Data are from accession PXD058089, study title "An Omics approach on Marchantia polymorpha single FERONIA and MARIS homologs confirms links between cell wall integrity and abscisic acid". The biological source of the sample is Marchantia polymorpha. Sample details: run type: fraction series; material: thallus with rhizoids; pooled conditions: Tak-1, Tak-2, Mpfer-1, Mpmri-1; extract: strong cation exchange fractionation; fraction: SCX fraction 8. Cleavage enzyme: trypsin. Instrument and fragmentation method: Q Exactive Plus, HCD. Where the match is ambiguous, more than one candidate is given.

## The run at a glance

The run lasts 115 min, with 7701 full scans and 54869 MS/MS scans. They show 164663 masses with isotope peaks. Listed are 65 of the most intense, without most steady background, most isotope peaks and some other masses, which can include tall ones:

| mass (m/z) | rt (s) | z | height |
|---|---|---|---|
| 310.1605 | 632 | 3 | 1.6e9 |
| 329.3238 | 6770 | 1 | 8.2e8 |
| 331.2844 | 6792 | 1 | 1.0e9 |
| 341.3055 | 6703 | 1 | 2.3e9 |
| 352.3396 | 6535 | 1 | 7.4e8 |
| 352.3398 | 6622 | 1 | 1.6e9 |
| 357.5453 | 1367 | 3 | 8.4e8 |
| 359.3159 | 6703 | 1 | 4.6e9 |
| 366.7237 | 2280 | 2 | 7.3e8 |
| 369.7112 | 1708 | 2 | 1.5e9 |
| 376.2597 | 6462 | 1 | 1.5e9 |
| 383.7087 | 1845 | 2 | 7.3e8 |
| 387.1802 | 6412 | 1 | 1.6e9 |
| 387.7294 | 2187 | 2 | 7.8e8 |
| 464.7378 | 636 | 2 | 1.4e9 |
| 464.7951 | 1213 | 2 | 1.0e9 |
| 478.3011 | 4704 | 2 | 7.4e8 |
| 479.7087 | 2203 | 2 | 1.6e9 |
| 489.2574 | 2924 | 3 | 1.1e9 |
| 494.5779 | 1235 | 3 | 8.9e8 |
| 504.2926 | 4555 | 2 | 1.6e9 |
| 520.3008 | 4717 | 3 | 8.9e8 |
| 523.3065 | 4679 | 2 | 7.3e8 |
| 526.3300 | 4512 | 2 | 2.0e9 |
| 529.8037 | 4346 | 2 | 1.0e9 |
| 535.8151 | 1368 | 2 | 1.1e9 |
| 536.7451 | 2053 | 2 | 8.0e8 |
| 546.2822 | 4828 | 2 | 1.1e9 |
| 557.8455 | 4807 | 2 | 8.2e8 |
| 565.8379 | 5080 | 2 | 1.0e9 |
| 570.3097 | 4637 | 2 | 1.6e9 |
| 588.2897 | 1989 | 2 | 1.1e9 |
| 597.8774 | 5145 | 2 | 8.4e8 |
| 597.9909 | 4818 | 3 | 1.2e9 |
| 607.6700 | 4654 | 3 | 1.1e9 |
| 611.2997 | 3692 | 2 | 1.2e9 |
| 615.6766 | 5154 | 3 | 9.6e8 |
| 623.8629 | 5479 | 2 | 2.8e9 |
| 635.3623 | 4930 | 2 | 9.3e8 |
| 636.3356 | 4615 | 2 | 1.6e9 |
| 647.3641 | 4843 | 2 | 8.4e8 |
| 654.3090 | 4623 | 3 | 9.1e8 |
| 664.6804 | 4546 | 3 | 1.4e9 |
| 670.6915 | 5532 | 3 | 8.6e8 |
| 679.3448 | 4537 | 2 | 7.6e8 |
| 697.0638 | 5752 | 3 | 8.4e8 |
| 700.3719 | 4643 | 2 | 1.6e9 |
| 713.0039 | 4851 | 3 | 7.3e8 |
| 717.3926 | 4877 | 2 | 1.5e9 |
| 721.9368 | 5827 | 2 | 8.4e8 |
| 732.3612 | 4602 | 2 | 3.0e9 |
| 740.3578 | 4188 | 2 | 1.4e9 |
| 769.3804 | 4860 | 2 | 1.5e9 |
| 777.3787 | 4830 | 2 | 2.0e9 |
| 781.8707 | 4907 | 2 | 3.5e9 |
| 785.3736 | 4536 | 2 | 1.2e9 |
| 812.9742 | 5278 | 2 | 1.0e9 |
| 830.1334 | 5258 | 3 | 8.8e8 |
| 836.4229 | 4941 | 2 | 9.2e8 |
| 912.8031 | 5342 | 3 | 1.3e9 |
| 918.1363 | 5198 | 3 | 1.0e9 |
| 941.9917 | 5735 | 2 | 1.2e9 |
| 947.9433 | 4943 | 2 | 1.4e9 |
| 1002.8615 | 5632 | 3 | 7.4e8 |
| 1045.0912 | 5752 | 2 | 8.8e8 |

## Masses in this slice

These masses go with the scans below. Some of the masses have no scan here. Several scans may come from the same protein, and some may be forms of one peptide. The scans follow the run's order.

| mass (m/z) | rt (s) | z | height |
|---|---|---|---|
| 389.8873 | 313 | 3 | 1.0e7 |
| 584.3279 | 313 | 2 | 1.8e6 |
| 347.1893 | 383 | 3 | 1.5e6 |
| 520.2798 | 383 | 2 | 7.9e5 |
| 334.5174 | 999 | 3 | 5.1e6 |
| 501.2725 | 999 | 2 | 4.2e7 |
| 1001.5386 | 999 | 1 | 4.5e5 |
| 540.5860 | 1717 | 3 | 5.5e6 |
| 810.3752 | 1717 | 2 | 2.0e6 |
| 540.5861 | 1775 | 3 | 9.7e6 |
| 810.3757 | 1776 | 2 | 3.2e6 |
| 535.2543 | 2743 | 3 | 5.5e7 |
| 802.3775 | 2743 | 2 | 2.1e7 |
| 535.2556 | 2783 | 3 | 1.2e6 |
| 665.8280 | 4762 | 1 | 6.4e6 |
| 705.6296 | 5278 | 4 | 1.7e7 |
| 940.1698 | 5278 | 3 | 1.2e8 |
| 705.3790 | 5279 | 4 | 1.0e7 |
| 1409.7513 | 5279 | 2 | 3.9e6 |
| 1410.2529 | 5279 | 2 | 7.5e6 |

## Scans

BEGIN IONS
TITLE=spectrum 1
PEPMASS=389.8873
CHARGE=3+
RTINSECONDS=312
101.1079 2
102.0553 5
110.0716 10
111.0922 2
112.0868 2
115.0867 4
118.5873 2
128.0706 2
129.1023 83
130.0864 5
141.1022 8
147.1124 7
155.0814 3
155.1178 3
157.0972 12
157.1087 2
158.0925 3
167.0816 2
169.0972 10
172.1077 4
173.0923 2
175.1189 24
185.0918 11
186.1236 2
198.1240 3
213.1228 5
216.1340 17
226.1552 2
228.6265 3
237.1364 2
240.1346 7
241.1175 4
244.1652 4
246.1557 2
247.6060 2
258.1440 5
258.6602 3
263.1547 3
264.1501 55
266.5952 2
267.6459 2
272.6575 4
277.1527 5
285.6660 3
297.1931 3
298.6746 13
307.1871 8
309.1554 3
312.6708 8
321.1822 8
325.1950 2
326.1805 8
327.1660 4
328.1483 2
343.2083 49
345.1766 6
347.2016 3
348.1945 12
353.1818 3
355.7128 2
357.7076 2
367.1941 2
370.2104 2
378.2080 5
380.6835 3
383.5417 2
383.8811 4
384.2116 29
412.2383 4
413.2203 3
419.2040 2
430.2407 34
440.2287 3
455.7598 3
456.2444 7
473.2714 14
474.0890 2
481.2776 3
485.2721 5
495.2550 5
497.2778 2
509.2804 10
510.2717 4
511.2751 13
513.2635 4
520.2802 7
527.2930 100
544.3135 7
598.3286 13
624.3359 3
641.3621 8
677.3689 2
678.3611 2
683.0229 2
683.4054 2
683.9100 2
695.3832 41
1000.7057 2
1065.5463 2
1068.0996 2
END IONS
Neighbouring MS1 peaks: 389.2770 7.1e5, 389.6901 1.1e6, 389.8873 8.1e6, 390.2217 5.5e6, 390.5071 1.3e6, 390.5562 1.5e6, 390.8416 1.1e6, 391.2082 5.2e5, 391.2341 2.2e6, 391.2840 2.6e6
Proposed sequence: KESKPAPSPAR
P(correct): 0.99
Source protein: NAD(P)-binding domain-containing protein (AXG93_960s1210, A0A176VIE5)
Peak assignments: 175.12 [y1] | 246.16 [y2] | 343.21 [y3] | 172.11 [y3++] | 430.24 [y4] | 527.29 [y5] | 264.15 [y5++] | 598.33 [y6] | 695.38 [y7] | 348.19 [y7++] | 412.24 [y8++] | 455.76 [y9++] | 520.28 [y10++] | 258.14 [b2] | 345.18 [b3] | 173.09 [b3++] | 473.27 [b4] | 237.14 [b4++] | 285.67 [b5++] | 641.36 [b6] | 321.18 [b6++] | 157.11 [y1-H2O] | 158.09 [y1-NH3] | 325.20 [y3-H2O] | 326.18 [y3-NH3] | 509.28 [y5-H2O] | 510.27 [y5-NH3] | 677.37 [y7-H2O] | 678.36 [y7-NH3] | 511.28 [y10-H2O++] | 240.13 [b2-H2O] | 241.12 [b2-NH3] | 327.17 [b3-H2O] | 328.15 [b3-NH3] | 456.24 [b4-NH3] | 228.63 [b4-NH3++] | 277.15 [b5-NH3++] | 624.34 [b6-NH3] | 312.67 [b6-NH3++] | 101.11 [a1] | 383.88 [prec-H2O+++] | 384.21 [prec-NH3+++] | 141.10 [internal PA-CO] | 157.10 [internal PS-CO] | 167.08 [internal PS-H2O] | 169.10 [internal PA] | 185.09 [internal PS] | 198.12 [internal SK-H2O] | 216.13 [internal SK] | 226.16 [internal KP] | 297.19 [internal KPA] | 353.18 [internal PAPS] | 102.06 [immonium E] | 112.09 [immonium R-NH3]

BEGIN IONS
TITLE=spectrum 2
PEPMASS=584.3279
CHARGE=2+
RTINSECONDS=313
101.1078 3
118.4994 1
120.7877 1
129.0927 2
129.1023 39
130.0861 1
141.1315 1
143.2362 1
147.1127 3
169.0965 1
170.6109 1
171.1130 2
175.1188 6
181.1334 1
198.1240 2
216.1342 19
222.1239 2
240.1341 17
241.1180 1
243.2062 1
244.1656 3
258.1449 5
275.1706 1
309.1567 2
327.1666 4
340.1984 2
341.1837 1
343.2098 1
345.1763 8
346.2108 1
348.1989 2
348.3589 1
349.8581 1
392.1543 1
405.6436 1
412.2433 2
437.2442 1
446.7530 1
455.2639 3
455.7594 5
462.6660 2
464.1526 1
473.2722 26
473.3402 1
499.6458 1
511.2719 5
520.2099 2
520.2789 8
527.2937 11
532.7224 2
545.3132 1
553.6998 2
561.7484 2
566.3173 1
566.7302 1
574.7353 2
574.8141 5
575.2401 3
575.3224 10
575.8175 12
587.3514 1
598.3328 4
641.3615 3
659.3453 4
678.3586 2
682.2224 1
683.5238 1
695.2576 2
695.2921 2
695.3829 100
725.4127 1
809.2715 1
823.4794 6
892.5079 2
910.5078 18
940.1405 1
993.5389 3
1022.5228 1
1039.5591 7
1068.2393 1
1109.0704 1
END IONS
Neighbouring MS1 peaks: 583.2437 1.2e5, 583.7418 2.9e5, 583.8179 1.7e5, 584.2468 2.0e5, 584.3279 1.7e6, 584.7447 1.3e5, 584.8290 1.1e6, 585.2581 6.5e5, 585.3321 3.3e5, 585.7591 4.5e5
Same neutral mass as scan 1, at another charge and at about the same time. Shared peaks include that scan's y3, y5, y6, y7, y7++, y8++, y9++ and y10++.
Proposed sequence: KESKPAPSPAR
P(correct): 0.99
Source protein: NAD(P)-binding domain-containing protein (AXG93_960s1210, A0A176VIE5)
Peak assignments: 175.12 [y1] | 343.21 [y3] | 527.29 [y5] | 598.33 [y6] | 695.38 [y7] | 348.20 [y7++] | 823.48 [y8] | 412.24 [y8++] | 910.51 [y9] | 455.76 [y9++] | 1039.56 [y10] | 520.28 [y10++] | 258.14 [b2] | 345.18 [b3] | 473.27 [b4] | 641.36 [b6] | 993.54 [b10] | 678.36 [y7-NH3] | 892.51 [y9-H2O] | 446.75 [y9-H2O++] | 1022.52 [y10-NH3] | 511.27 [y10-H2O++] | 240.13 [b2-H2O] | 241.12 [b2-NH3] | 327.17 [b3-H2O] | 455.26 [b4-H2O] | 101.11 [a1] | 575.32 [prec-H2O++] | 575.82 [prec-NH3++] | 169.10 [internal PA] | 198.12 [internal SK-H2O] | 216.13 [internal SK]

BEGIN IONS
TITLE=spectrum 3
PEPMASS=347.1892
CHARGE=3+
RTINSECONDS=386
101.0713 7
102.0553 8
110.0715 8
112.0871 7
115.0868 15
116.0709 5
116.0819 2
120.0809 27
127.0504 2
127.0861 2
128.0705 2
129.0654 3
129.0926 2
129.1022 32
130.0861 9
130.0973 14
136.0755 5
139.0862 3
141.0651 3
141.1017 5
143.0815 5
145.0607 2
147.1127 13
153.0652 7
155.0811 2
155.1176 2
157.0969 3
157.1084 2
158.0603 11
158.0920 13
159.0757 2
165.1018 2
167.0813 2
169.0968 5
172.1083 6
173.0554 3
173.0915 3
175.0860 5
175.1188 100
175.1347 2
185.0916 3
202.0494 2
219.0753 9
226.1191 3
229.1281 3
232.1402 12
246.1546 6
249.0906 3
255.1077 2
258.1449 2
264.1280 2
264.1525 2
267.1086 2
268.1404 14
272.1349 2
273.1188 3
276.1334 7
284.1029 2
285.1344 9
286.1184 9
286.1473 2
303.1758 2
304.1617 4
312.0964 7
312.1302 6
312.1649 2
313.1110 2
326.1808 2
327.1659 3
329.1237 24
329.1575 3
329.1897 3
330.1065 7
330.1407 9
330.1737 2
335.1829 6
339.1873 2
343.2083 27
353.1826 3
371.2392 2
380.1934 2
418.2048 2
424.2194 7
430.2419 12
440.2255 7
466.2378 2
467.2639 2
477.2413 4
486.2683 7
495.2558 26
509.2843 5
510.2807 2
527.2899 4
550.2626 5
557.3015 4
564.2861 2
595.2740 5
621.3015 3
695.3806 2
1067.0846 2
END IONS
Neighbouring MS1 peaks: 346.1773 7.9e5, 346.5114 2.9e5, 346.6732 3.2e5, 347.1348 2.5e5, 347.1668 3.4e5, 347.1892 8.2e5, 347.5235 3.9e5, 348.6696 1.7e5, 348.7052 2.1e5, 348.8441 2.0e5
Compared with scan 1, this peptide measures about 128.09 Da lighter. The peaks in common include scan 1's y1, y2, y3, y3++, y4, y5, y5++ and y7. Moved by the same mass, divided by the ion's charge: scan 1's b4++ to 173.09 (b3++ here).
Proposed sequence: ESKPAPSPAR
P(correct): 0.99
Source protein: NAD(P)-binding domain-containing protein (AXG93_960s1210, A0A176VIE5)
Peak assignments: 175.12 [y1] | 246.15 [y2] | 343.21 [y3] | 172.11 [y3++] | 430.24 [y4] | 527.29 [y5] | 264.15 [y5++] | 695.38 [y7] | 173.09 [b3++] | 157.11 [y1-H2O] | 158.09 [y1-NH3] | 229.13 [y2-NH3] | 326.18 [y3-NH3] | 509.28 [y5-H2O] | 339.19 [y7-H2O++] | 327.17 [b3-H2O] | 424.22 [b4-H2O] | 495.26 [b5-H2O] | 102.06 [a1] | 353.18 [internal PAPS] | 112.09 [immonium R-NH3]

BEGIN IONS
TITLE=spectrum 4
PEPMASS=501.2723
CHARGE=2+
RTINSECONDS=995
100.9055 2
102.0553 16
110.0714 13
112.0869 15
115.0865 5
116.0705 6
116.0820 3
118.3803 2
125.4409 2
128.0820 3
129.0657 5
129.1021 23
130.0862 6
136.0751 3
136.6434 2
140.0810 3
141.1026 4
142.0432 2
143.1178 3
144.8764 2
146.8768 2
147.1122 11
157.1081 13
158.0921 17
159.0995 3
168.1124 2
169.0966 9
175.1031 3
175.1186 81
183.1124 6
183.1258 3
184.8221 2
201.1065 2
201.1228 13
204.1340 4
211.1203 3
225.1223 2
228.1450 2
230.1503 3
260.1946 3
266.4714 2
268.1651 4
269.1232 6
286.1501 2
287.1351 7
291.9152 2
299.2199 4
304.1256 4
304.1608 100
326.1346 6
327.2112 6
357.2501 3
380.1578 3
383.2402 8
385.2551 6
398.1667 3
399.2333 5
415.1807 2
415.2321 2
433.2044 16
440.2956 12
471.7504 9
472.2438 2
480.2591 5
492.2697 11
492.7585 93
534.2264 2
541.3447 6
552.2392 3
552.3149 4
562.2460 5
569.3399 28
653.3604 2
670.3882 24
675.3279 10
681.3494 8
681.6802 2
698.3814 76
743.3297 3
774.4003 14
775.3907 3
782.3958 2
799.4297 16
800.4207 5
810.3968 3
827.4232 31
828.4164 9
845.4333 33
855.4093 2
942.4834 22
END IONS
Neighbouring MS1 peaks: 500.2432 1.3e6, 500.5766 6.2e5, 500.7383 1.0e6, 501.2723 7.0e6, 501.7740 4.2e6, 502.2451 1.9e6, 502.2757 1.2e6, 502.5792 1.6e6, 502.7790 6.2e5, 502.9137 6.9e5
Proposed sequence: RAVLEEER
P(correct): 0.99
Source protein: NAD(P)-binding domain-containing protein (AXG93_960s1210, A0A176VIE5)
Peak assignments: 175.12 [y1] | 304.16 [y2] | 433.20 [y3] | 562.25 [y4] | 675.33 [y5] | 774.40 [y6] | 845.43 [y7] | 228.15 [b2] | 327.21 [b3] | 440.30 [b4] | 569.34 [b5] | 698.38 [b6] | 827.42 [b7] | 157.11 [y1-H2O] | 158.09 [y1-NH3] | 286.15 [y2-H2O] | 287.14 [y2-NH3] | 211.12 [b2-NH3] | 552.31 [b5-NH3] | 681.35 [b6-NH3] | 810.40 [b7-NH3] | 299.22 [a3] | 541.34 [a5] | 670.39 [a6] | 799.43 [a7] | 492.27 [prec-H2O++] | 492.76 [prec-NH3++] | 102.06 [immonium E] | 112.09 [immonium R-NH3]

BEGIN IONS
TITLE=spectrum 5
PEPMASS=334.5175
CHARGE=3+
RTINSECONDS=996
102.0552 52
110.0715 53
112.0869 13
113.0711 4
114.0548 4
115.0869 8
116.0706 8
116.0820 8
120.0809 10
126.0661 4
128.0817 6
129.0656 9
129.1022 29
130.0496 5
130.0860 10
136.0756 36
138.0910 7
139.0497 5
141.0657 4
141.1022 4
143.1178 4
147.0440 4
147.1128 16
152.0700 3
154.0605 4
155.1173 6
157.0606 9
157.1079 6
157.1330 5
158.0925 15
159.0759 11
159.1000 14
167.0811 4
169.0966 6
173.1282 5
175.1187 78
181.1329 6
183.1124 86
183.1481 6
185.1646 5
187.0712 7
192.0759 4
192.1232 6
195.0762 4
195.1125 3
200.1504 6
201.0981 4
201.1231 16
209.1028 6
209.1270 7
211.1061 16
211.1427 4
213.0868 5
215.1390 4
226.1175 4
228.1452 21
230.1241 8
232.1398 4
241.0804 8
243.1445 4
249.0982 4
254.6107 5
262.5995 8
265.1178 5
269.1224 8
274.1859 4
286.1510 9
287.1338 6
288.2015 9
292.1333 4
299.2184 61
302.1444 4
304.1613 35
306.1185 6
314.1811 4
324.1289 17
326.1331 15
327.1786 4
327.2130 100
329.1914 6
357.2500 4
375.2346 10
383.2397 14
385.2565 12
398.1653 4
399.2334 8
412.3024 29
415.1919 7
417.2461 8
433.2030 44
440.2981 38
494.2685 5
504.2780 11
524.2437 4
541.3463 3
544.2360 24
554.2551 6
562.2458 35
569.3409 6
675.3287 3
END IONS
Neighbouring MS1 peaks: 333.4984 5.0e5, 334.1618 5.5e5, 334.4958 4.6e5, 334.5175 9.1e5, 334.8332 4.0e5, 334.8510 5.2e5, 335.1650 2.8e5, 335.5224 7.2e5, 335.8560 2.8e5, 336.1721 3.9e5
The same neutral mass as scan 4, in a different charge state and at about the same time. Recurring here: that scan's b3, b4, b5, y1, y2, y3, y4 and y5.
Proposed sequence: RAVLEEER
P(correct): 0.99
Source protein: NAD(P)-binding domain-containing protein (AXG93_960s1210, A0A176VIE5)
Peak assignments: 175.12 [y1] | 304.16 [y2] | 433.20 [y3] | 562.25 [y4] | 675.33 [y5] | 228.15 [b2] | 327.21 [b3] | 440.30 [b4] | 569.34 [b5] | 157.11 [y1-H2O] | 158.09 [y1-NH3] | 286.15 [y2-H2O] | 287.13 [y2-NH3] | 415.19 [y3-H2O] | 544.24 [y4-H2O] | 200.15 [a2] | 299.22 [a3] | 412.30 [a4] | 541.35 [a5] | 102.06 [immonium E] | 112.09 [immonium R-NH3]

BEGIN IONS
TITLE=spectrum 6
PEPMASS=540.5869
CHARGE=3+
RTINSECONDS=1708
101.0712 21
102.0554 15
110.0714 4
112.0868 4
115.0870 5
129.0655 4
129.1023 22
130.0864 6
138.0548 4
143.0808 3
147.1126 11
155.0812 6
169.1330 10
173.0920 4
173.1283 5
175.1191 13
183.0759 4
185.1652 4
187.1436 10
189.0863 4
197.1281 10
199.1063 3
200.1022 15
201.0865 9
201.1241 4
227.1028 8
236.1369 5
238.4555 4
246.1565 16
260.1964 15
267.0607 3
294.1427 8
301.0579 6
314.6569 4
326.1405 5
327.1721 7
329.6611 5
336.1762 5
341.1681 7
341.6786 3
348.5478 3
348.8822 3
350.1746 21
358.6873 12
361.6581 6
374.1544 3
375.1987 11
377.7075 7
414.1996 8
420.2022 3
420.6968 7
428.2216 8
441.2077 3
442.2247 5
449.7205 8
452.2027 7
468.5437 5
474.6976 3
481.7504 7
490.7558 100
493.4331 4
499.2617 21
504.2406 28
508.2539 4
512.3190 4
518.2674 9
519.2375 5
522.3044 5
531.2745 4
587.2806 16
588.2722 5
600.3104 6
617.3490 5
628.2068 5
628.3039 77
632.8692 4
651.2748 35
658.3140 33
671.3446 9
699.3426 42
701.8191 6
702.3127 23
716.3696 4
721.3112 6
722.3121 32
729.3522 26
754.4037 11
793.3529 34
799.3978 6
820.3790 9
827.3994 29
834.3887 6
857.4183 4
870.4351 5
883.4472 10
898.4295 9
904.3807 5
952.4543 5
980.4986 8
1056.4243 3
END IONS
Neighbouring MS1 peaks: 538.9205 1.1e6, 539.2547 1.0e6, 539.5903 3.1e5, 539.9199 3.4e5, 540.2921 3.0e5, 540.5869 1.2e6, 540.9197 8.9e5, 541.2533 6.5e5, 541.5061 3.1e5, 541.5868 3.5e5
Proposed sequence: ARAEAEAQAAM[+15.9949]EEAR
P(correct): 0.99
Source protein: NAD(P)-binding domain-containing protein (AXG93_960s1210, A0A176VIE5)
Peak assignments: 175.12 [y1] | 246.16 [y2] | 375.20 [y3] | 504.24 [y4] | 651.27 [y5] | 326.14 [y5++] | 722.31 [y6] | 361.66 [y6++] | 793.35 [y7] | 428.22 [b4] | 499.26 [b5] | 628.30 [b6] | 314.66 [b6++] | 699.34 [b7] | 350.17 [b7++] | 827.40 [b8] | 414.20 [b8++] | 898.43 [b9] | 449.72 [b9++] | 587.28 [y5-CH4SO] | 294.14 [y5-CH4SO++] | 658.31 [y6-CH4SO] | 329.66 [y6-CH4SO++] | 729.35 [y7-CH4SO] | 904.38 [y8-NH3] | 452.20 [y8-H2O++] | 341.17 [b7-H2O++] | 441.21 [b9-NH3++] | 952.45 [b10-NH3] | 600.31 [a6] | 671.34 [a7] | 101.07 [immonium Q] | 102.06 [immonium E] | 112.09 [immonium R-NH3]

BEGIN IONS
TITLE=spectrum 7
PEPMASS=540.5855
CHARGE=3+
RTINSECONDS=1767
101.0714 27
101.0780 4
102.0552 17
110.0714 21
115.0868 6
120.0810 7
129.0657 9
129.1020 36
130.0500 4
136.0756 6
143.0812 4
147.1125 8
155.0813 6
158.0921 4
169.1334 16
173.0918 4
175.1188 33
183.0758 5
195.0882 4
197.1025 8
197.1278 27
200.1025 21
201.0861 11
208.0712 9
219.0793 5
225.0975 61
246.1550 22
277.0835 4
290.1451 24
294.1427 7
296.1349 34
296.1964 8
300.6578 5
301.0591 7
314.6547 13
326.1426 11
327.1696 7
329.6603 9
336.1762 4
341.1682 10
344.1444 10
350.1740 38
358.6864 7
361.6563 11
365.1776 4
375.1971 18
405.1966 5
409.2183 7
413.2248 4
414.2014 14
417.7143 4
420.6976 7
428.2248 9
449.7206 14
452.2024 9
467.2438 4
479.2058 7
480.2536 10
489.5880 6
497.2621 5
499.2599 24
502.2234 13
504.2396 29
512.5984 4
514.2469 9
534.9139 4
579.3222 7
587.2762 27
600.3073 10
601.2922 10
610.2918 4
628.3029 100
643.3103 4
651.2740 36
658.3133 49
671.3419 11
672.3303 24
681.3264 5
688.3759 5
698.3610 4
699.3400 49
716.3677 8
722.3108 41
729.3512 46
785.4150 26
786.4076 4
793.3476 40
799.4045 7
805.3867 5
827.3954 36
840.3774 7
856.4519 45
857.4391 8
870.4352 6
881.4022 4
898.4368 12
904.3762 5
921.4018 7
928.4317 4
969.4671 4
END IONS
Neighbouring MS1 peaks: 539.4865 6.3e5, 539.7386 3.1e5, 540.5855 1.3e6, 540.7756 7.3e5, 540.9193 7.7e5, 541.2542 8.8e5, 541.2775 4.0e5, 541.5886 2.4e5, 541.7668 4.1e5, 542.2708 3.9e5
Same precursor as scan 6. Shared peaks include scan 6's y2, y3, y4, y5, y5++, y6, y6++ and y7.
Proposed sequence: ARAEAEAQAAM[+15.9949]EEAR
P(correct): 0.99
Source protein: NAD(P)-binding domain-containing protein (AXG93_960s1210, A0A176VIE5)
Peak assignments: 175.12 [y1] | 246.16 [y2] | 375.20 [y3] | 504.24 [y4] | 651.27 [y5] | 326.14 [y5++] | 722.31 [y6] | 361.66 [y6++] | 793.35 [y7] | 921.40 [y8] | 428.22 [b4] | 499.26 [b5] | 628.30 [b6] | 314.65 [b6++] | 699.34 [b7] | 350.17 [b7++] | 827.40 [b8] | 414.20 [b8++] | 898.44 [b9] | 449.72 [b9++] | 969.47 [b10] | 158.09 [y1-NH3] | 587.28 [y5-CH4SO] | 294.14 [y5-CH4SO++] | 658.31 [y6-CH4SO] | 329.66 [y6-CH4SO++] | 729.35 [y7-CH4SO] | 904.38 [y8-NH3] | 452.20 [y8-H2O++] | 610.29 [b6-H2O] | 681.33 [b7-H2O] | 341.17 [b7-H2O++] | 405.20 [b8-H2O++] | 881.40 [b9-NH3] | 600.31 [a6] | 671.34 [a7] | 799.40 [a8] | 870.44 [a9] | 534.91 [prec-NH3+++] | 115.09 [internal AA-CO] | 143.08 [internal AA] | 173.09 [internal AE-CO] | 183.08 [internal AE-H2O] | 200.10 [internal AQ] | 201.09 [internal AE] | 219.08 [internal AM[+15.9949]] | 277.08 [internal M[+15.9949]E] | 101.07 [immonium Q] | 102.06 [immonium E]

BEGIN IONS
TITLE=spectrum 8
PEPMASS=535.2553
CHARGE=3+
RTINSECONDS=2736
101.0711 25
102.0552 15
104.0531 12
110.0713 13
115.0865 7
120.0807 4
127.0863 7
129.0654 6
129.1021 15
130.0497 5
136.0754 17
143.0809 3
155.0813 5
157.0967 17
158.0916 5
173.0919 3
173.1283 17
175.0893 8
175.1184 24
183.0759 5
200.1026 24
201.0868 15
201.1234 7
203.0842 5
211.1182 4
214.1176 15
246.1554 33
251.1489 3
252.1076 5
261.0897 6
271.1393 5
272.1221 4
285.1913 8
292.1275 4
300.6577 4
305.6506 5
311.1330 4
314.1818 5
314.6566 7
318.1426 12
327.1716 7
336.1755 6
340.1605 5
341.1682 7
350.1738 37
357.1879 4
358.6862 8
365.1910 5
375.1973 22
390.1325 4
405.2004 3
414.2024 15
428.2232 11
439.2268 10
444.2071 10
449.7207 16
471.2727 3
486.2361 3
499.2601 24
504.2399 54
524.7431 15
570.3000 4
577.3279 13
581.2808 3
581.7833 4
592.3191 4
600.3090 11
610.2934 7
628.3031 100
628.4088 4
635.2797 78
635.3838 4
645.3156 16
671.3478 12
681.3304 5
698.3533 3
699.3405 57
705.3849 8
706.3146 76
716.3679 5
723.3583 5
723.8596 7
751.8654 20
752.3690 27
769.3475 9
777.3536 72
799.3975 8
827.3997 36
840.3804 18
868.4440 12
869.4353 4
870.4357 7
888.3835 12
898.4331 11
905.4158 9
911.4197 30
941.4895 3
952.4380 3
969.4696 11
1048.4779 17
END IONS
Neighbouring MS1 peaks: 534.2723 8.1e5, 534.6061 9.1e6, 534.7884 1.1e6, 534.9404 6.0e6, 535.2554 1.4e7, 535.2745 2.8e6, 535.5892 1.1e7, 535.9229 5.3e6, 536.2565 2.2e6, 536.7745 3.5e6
Relative to scan 7, the neutral mass is about 15.99 Da lighter. Shared peaks include that scan's b8++, b9, b9++, b10, y1, y2, y3 and y4. Moved by the same mass, divided by the ion's charge: that scan's y5 to 635.28, y5++ to 318.14, y6 to 706.31, y7 to 777.35, y8 to 905.42.
Proposed sequence: ARAEAEAQAAMEEAR
P(correct): 0.99
Source protein: NAD(P)-binding domain-containing protein (AXG93_960s1210, A0A176VIE5)
Peak assignments: 175.12 [y1] | 246.16 [y2] | 375.20 [y3] | 504.24 [y4] | 635.28 [y5] | 318.14 [y5++] | 706.31 [y6] | 777.35 [y7] | 905.42 [y8] | 428.22 [b4] | 499.26 [b5] | 628.30 [b6] | 314.66 [b6++] | 699.34 [b7] | 350.17 [b7++] | 827.40 [b8] | 414.20 [b8++] | 898.43 [b9] | 449.72 [b9++] | 969.47 [b10] | 158.09 [y1-NH3] | 357.19 [y3-H2O] | 888.38 [y8-NH3] | 444.21 [y8-H2O++] | 211.12 [b2-NH3] | 610.29 [b6-H2O] | 305.65 [b6-H2O++] | 681.33 [b7-H2O] | 341.17 [b7-H2O++] | 405.20 [b8-H2O++] | 952.44 [b10-NH3] | 600.31 [a6] | 671.35 [a7] | 799.40 [a8] | 870.44 [a9] | 115.09 [internal AA-CO] | 143.08 [internal AA] | 173.09 [internal AE-CO] | 175.09 [internal AM-CO] | 183.08 [internal AE-H2O] | 200.10 [internal AQ] | 201.09 [internal AE] | 203.08 [internal AM] | 261.09 [internal ME] | 271.14 [internal AQA] | 272.12 [internal AEA] | 390.13 [internal MEE] | 101.07 [immonium Q] | 102.06 [immonium E] | 104.05 [immonium M]
Likely co-fragmented peptide: VGGVGALHAASQDTYR/3 at m/z 534.61, with 157.10 [b2] | 214.12 [b3] | 439.23 [y3] | 769.35 [y6] | 840.38 [y7] | 911.42 [y8] | 1048.48 [y9]

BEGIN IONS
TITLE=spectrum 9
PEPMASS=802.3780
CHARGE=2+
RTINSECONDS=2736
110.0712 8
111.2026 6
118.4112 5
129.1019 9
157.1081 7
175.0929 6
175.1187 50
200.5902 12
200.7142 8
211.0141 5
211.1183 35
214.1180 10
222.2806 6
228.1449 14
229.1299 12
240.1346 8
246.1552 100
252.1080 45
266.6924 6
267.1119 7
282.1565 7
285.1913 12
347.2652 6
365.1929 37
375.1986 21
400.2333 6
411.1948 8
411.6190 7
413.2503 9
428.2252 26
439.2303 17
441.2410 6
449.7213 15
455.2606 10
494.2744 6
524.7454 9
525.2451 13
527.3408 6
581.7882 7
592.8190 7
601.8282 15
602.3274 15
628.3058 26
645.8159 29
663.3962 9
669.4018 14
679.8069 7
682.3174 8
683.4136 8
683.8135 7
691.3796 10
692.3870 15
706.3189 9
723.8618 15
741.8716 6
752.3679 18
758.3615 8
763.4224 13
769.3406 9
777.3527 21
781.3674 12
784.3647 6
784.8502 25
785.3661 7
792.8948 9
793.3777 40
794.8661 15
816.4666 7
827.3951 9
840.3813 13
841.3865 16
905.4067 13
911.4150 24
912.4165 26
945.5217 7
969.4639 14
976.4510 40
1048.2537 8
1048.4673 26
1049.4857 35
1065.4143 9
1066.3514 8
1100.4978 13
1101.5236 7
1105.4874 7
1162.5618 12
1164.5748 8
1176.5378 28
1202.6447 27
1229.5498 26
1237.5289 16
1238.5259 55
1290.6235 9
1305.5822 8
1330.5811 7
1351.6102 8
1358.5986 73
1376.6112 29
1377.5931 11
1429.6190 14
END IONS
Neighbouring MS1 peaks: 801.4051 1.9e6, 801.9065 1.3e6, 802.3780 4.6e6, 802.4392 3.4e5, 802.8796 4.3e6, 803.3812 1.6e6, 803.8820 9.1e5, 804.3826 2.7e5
The same neutral mass as scan 8, in a different charge state and at about the same time. Recurring here: scan 8's b9++, b10, y1, y2, y3, y6, y7 and y8.
Proposed sequence: ARAEAEAQAAMEEAR
P(correct): 0.99
Source protein: NAD(P)-binding domain-containing protein (AXG93_960s1210, A0A176VIE5)
Peak assignments: 175.12 [y1] | 246.16 [y2] | 375.20 [y3] | 706.32 [y6] | 777.35 [y7] | 905.41 [y8] | 976.45 [y9] | 1105.49 [y10] | 1176.54 [y11] | 1305.58 [y12] | 1376.61 [y13] | 228.14 [b2] | 428.23 [b4] | 628.31 [b6] | 827.40 [b8] | 449.72 [b9++] | 969.46 [b10] | 1100.50 [b11] | 1229.55 [b12] | 1358.60 [b13] | 679.81 [b13++] | 1429.62 [b14] | 157.11 [y1-H2O] | 229.13 [y2-NH3] | 211.12 [b2-NH3] | 282.16 [b3-NH3] | 411.19 [b4-NH3] | 682.32 [b7-NH3] | 793.38 [prec-H2O++]
Likely co-fragmented peptide: VGGVGALHAASQDTYR/2 at m/z 801.41, with 214.12 [b3] | 439.23 [y3] | 769.34 [y6] | 840.38 [y7] | 911.42 [y8]

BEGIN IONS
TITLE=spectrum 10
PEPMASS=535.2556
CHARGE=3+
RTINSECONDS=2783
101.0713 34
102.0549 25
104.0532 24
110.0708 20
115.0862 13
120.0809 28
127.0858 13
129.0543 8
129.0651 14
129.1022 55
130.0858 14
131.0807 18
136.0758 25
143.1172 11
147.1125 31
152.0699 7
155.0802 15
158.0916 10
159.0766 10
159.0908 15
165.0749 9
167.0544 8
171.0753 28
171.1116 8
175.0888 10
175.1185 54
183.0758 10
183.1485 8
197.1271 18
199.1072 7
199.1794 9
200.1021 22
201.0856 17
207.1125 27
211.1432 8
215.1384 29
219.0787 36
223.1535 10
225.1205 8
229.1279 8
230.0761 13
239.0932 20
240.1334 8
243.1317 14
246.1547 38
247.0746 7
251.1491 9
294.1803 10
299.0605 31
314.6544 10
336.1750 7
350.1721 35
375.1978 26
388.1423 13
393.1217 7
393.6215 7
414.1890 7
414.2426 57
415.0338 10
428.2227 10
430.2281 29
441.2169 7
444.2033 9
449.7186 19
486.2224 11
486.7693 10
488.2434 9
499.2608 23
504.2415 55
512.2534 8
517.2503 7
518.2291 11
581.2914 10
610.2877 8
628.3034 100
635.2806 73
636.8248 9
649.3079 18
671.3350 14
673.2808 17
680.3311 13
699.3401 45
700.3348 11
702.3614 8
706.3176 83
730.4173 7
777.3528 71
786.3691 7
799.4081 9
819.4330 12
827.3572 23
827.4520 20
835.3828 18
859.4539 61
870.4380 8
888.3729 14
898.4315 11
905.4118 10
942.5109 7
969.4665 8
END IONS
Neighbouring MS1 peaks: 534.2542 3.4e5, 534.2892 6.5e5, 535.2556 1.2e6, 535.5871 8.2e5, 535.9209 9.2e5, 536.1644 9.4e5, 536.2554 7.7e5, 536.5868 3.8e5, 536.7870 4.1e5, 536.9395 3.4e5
The same precursor as scan 8. Recurring here: scan 8's y1, y2, y3, y4, y5, y6, y7 and y8.
Proposed sequence: ARAEAEAQAAMEEAR
P(correct): 0.99
Source protein: NAD(P)-binding domain-containing protein (AXG93_960s1210, A0A176VIE5)
Peak assignments: 175.12 [y1] | 246.15 [y2] | 375.20 [y3] | 504.24 [y4] | 635.28 [y5] | 706.32 [y6] | 777.35 [y7] | 905.41 [y8] | 428.22 [b4] | 499.26 [b5] | 628.30 [b6] | 314.65 [b6++] | 699.34 [b7] | 350.17 [b7++] | 898.43 [b9] | 449.72 [b9++] | 969.47 [b10] | 158.09 [y1-NH3] | 229.13 [y2-NH3] | 444.20 [y8-H2O++] | 610.29 [b6-H2O] | 870.44 [a9] | 101.07 [immonium Q] | 102.05 [immonium E] | 104.05 [immonium M]

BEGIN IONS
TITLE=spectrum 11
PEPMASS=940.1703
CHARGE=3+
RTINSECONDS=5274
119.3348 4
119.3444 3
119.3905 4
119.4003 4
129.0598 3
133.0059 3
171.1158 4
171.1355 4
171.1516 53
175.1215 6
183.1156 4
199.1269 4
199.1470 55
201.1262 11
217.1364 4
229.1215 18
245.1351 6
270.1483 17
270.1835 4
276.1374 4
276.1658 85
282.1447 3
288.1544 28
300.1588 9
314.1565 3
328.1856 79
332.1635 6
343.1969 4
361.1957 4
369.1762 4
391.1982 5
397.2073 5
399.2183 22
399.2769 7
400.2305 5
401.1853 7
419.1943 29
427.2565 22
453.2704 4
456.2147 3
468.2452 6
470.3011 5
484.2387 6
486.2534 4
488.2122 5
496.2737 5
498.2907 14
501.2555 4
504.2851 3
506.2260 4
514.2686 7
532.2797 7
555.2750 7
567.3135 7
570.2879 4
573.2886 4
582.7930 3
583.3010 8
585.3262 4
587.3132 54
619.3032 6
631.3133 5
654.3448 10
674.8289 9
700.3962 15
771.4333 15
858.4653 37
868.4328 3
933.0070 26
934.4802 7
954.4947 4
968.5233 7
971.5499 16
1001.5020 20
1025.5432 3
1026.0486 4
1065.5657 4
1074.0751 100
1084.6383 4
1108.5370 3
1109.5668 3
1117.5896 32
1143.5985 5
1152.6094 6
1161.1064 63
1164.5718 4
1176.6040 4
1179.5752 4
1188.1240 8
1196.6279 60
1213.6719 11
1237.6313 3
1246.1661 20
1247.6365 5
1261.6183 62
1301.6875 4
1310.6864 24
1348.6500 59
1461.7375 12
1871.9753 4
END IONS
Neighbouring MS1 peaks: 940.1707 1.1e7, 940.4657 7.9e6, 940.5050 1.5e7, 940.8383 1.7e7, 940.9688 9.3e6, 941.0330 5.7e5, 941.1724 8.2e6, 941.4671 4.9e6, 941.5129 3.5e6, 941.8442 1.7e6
Proposed sequence: VVEVASSPNAPSRPVDELLSAIPVDTR
P(correct): 0.99
Source protein: NAD(P)-binding domain-containing protein (AXG93_960s1210, A0A176VIE5)
Peak assignments: 175.12 [y1] | 276.17 [y2] | 391.20 [y3] | 587.31 [y5] | 700.40 [y6] | 771.43 [y7] | 858.47 [y8] | 971.55 [y9] | 1084.64 [y10] | 1213.67 [y11] | 933.01 [y17++] | 968.52 [y18++] | 1025.54 [y19++] | 1074.08 [y20++] | 1117.59 [y21++] | 1161.11 [y22++] | 1196.63 [y23++] | 1246.17 [y24++] | 1310.69 [y25++] | 199.15 [b2] | 328.19 [b3] | 427.26 [b4] | 498.29 [b5] | 585.33 [b6] | 954.49 [b10] | 570.29 [y5-NH3] | 1065.57 [y20-NH3++] | 1152.61 [y22-NH3++] | 1188.12 [y23-NH3++] | 1237.63 [y24-NH3++] | 1301.69 [y25-H2O++] | 567.31 [b6-H2O] | 654.34 [b7-H2O] | 171.15 [a2] | 934.48 [prec-NH3+++] | 1026.05 [y19++ M+1]

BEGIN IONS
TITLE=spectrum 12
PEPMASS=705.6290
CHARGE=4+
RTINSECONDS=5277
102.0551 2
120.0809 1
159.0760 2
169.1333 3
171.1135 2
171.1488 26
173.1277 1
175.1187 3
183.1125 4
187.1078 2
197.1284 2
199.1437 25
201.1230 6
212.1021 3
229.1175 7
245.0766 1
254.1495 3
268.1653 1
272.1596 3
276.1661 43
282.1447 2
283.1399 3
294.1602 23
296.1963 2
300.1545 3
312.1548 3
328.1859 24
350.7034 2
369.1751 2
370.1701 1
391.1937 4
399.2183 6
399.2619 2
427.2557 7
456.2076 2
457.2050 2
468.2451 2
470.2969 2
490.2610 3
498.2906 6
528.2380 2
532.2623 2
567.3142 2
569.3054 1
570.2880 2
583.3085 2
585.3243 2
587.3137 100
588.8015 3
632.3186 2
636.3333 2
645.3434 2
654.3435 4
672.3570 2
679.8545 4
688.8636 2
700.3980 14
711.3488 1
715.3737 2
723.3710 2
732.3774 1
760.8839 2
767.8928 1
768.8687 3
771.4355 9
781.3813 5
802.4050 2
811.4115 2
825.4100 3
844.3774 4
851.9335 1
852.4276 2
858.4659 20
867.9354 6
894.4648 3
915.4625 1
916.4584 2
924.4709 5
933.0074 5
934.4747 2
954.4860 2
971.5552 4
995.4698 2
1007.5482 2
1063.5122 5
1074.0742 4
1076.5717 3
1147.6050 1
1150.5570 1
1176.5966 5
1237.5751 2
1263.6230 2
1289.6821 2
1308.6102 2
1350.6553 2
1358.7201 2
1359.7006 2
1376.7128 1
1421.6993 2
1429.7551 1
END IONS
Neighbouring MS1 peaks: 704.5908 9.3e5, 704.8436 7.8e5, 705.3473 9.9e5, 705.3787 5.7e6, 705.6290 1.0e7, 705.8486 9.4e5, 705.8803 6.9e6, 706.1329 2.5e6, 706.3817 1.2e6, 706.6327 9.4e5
Proposed sequence: VVEVASSPNAPSRPVDELLSAIPVDTR with an M+1 precursor
P(correct): 0.99
Source protein: NAD(P)-binding domain-containing protein (AXG93_960s1210, A0A176VIE5)
Peak assignments: 175.12 [y1] | 276.17 [y2] | 391.19 [y3] | 490.26 [y4] | 587.31 [y5] | 294.16 [y5++] | 700.40 [y6] | 350.70 [y6++] | 771.44 [y7] | 858.47 [y8] | 971.56 [y9] | 933.01 [y17++] | 1074.07 [y20++] | 199.14 [b2] | 328.19 [b3] | 427.26 [b4] | 498.29 [b5] | 585.32 [b6] | 672.36 [b7] | 954.49 [b10] | 867.94 [b17++] | 924.47 [b18++] | 569.31 [y5-H2O] | 570.29 [y5-NH3] | 567.31 [b6-H2O] | 654.34 [b7-H2O] | 171.15 [a2] | 399.26 [a4] | 470.30 [a5] | 159.08 [internal AS] | 169.13 [internal PV-CO] | 171.11 [internal VA] | 173.13 [internal LS-CO] | 183.11 [internal LS-H2O] | 197.13 [internal PV] | 201.12 [internal LS] | 212.10 [internal PN] | 229.12 [internal VE] | 245.08 [internal DE] | 254.15 [internal LSA-H2O] | 272.16 [internal LSA] | 282.14 [internal EVA-H2O] | 283.14 [internal PNA] | 300.15 [internal EVA] | 312.15 [internal PVD] | 370.17 [internal SPNA] | 102.06 [immonium E]

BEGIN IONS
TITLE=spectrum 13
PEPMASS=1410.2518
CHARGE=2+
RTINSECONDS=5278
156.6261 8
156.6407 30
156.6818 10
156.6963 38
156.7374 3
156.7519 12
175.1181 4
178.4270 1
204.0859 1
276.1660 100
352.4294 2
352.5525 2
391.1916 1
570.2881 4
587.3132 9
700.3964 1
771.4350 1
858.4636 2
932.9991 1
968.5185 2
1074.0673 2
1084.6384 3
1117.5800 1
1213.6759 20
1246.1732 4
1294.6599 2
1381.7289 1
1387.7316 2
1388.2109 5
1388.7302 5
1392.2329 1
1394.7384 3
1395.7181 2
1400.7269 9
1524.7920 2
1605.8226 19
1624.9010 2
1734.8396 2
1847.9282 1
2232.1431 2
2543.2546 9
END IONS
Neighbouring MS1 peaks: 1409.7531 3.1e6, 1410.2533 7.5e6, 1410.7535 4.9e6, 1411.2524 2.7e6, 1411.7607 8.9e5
Proposed sequence: VVEVASSPNAPSRPVDELLSAIPVDTR with an M+1 precursor
P(correct): 0.99
Source protein: NAD(P)-binding domain-containing protein (AXG93_960s1210, A0A176VIE5)
Peak assignments: 175.12 [y1] | 276.17 [y2] | 391.19 [y3] | 587.31 [y5] | 700.40 [y6] | 771.44 [y7] | 858.46 [y8] | 1084.64 [y10] | 1213.68 [y11] | 1524.79 [y14] | 933.00 [y17++] | 968.52 [y18++] | 1074.07 [y20++] | 1117.58 [y21++] | 1246.17 [y24++] | 1294.66 [b13] | 1605.82 [b16] | 1734.84 [b17] | 1847.93 [b18] | 2232.14 [b22] | 570.29 [y5-NH3] | 1400.73 [prec-H2O++]

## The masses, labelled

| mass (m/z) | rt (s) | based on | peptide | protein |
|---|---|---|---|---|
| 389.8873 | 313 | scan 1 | KESKPAPSPAR | NAD(P)-binding domain-containing protein (A0A176VIE5) |
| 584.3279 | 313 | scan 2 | KESKPAPSPAR | NAD(P)-binding domain-containing protein (A0A176VIE5) |
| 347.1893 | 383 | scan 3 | ESKPAPSPAR | NAD(P)-binding domain-containing protein (A0A176VIE5) |
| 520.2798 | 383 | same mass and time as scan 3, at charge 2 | ESKPAPSPAR | NAD(P)-binding domain-containing protein (A0A176VIE5) |
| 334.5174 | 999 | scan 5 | RAVLEEER | NAD(P)-binding domain-containing protein (A0A176VIE5) |
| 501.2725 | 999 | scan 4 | RAVLEEER | NAD(P)-binding domain-containing protein (A0A176VIE5) |
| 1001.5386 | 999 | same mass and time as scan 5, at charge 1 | RAVLEEER | NAD(P)-binding domain-containing protein (A0A176VIE5) |
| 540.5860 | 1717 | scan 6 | ARAEAEAQAAM[+15.9949]EEAR | NAD(P)-binding domain-containing protein (A0A176VIE5) |
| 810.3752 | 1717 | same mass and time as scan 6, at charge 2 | ARAEAEAQAAM[+15.9949]EEAR | NAD(P)-binding domain-containing protein (A0A176VIE5) |
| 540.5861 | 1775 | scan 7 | ARAEAEAQAAM[+15.9949]EEAR | NAD(P)-binding domain-containing protein (A0A176VIE5) |
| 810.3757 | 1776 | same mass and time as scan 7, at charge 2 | ARAEAEAQAAM[+15.9949]EEAR | NAD(P)-binding domain-containing protein (A0A176VIE5) |
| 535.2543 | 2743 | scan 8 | ARAEAEAQAAMEEAR | NAD(P)-binding domain-containing protein (A0A176VIE5) |
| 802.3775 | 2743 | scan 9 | ARAEAEAQAAMEEAR | NAD(P)-binding domain-containing protein (A0A176VIE5) |
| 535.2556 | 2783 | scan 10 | ARAEAEAQAAMEEAR | NAD(P)-binding domain-containing protein (A0A176VIE5) |
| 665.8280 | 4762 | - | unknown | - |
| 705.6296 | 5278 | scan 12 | VVEVASSPNAPSRPVDELLSAIPVDTR with an M+1 precursor | NAD(P)-binding domain-containing protein (A0A176VIE5) |
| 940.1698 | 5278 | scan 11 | VVEVASSPNAPSRPVDELLSAIPVDTR | NAD(P)-binding domain-containing protein (A0A176VIE5) |
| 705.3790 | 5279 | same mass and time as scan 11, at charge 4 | VVEVASSPNAPSRPVDELLSAIPVDTR | NAD(P)-binding domain-containing protein (A0A176VIE5) |
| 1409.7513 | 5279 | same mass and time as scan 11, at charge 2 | VVEVASSPNAPSRPVDELLSAIPVDTR | NAD(P)-binding domain-containing protein (A0A176VIE5) |
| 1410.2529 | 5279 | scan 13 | VVEVASSPNAPSRPVDELLSAIPVDTR with an M+1 precursor | NAD(P)-binding domain-containing protein (A0A176VIE5) |

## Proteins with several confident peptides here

- Scans 1, 2, 3, 4, 5, 6, 7, 8, 9, 10, 11, 12 and 13: 5 peptides of NAD(P)-binding domain-containing protein (AXG93_960s1210, A0A176VIE5). These scans cover residues 413-447, 461-475 and 588-598 of its 630 residues.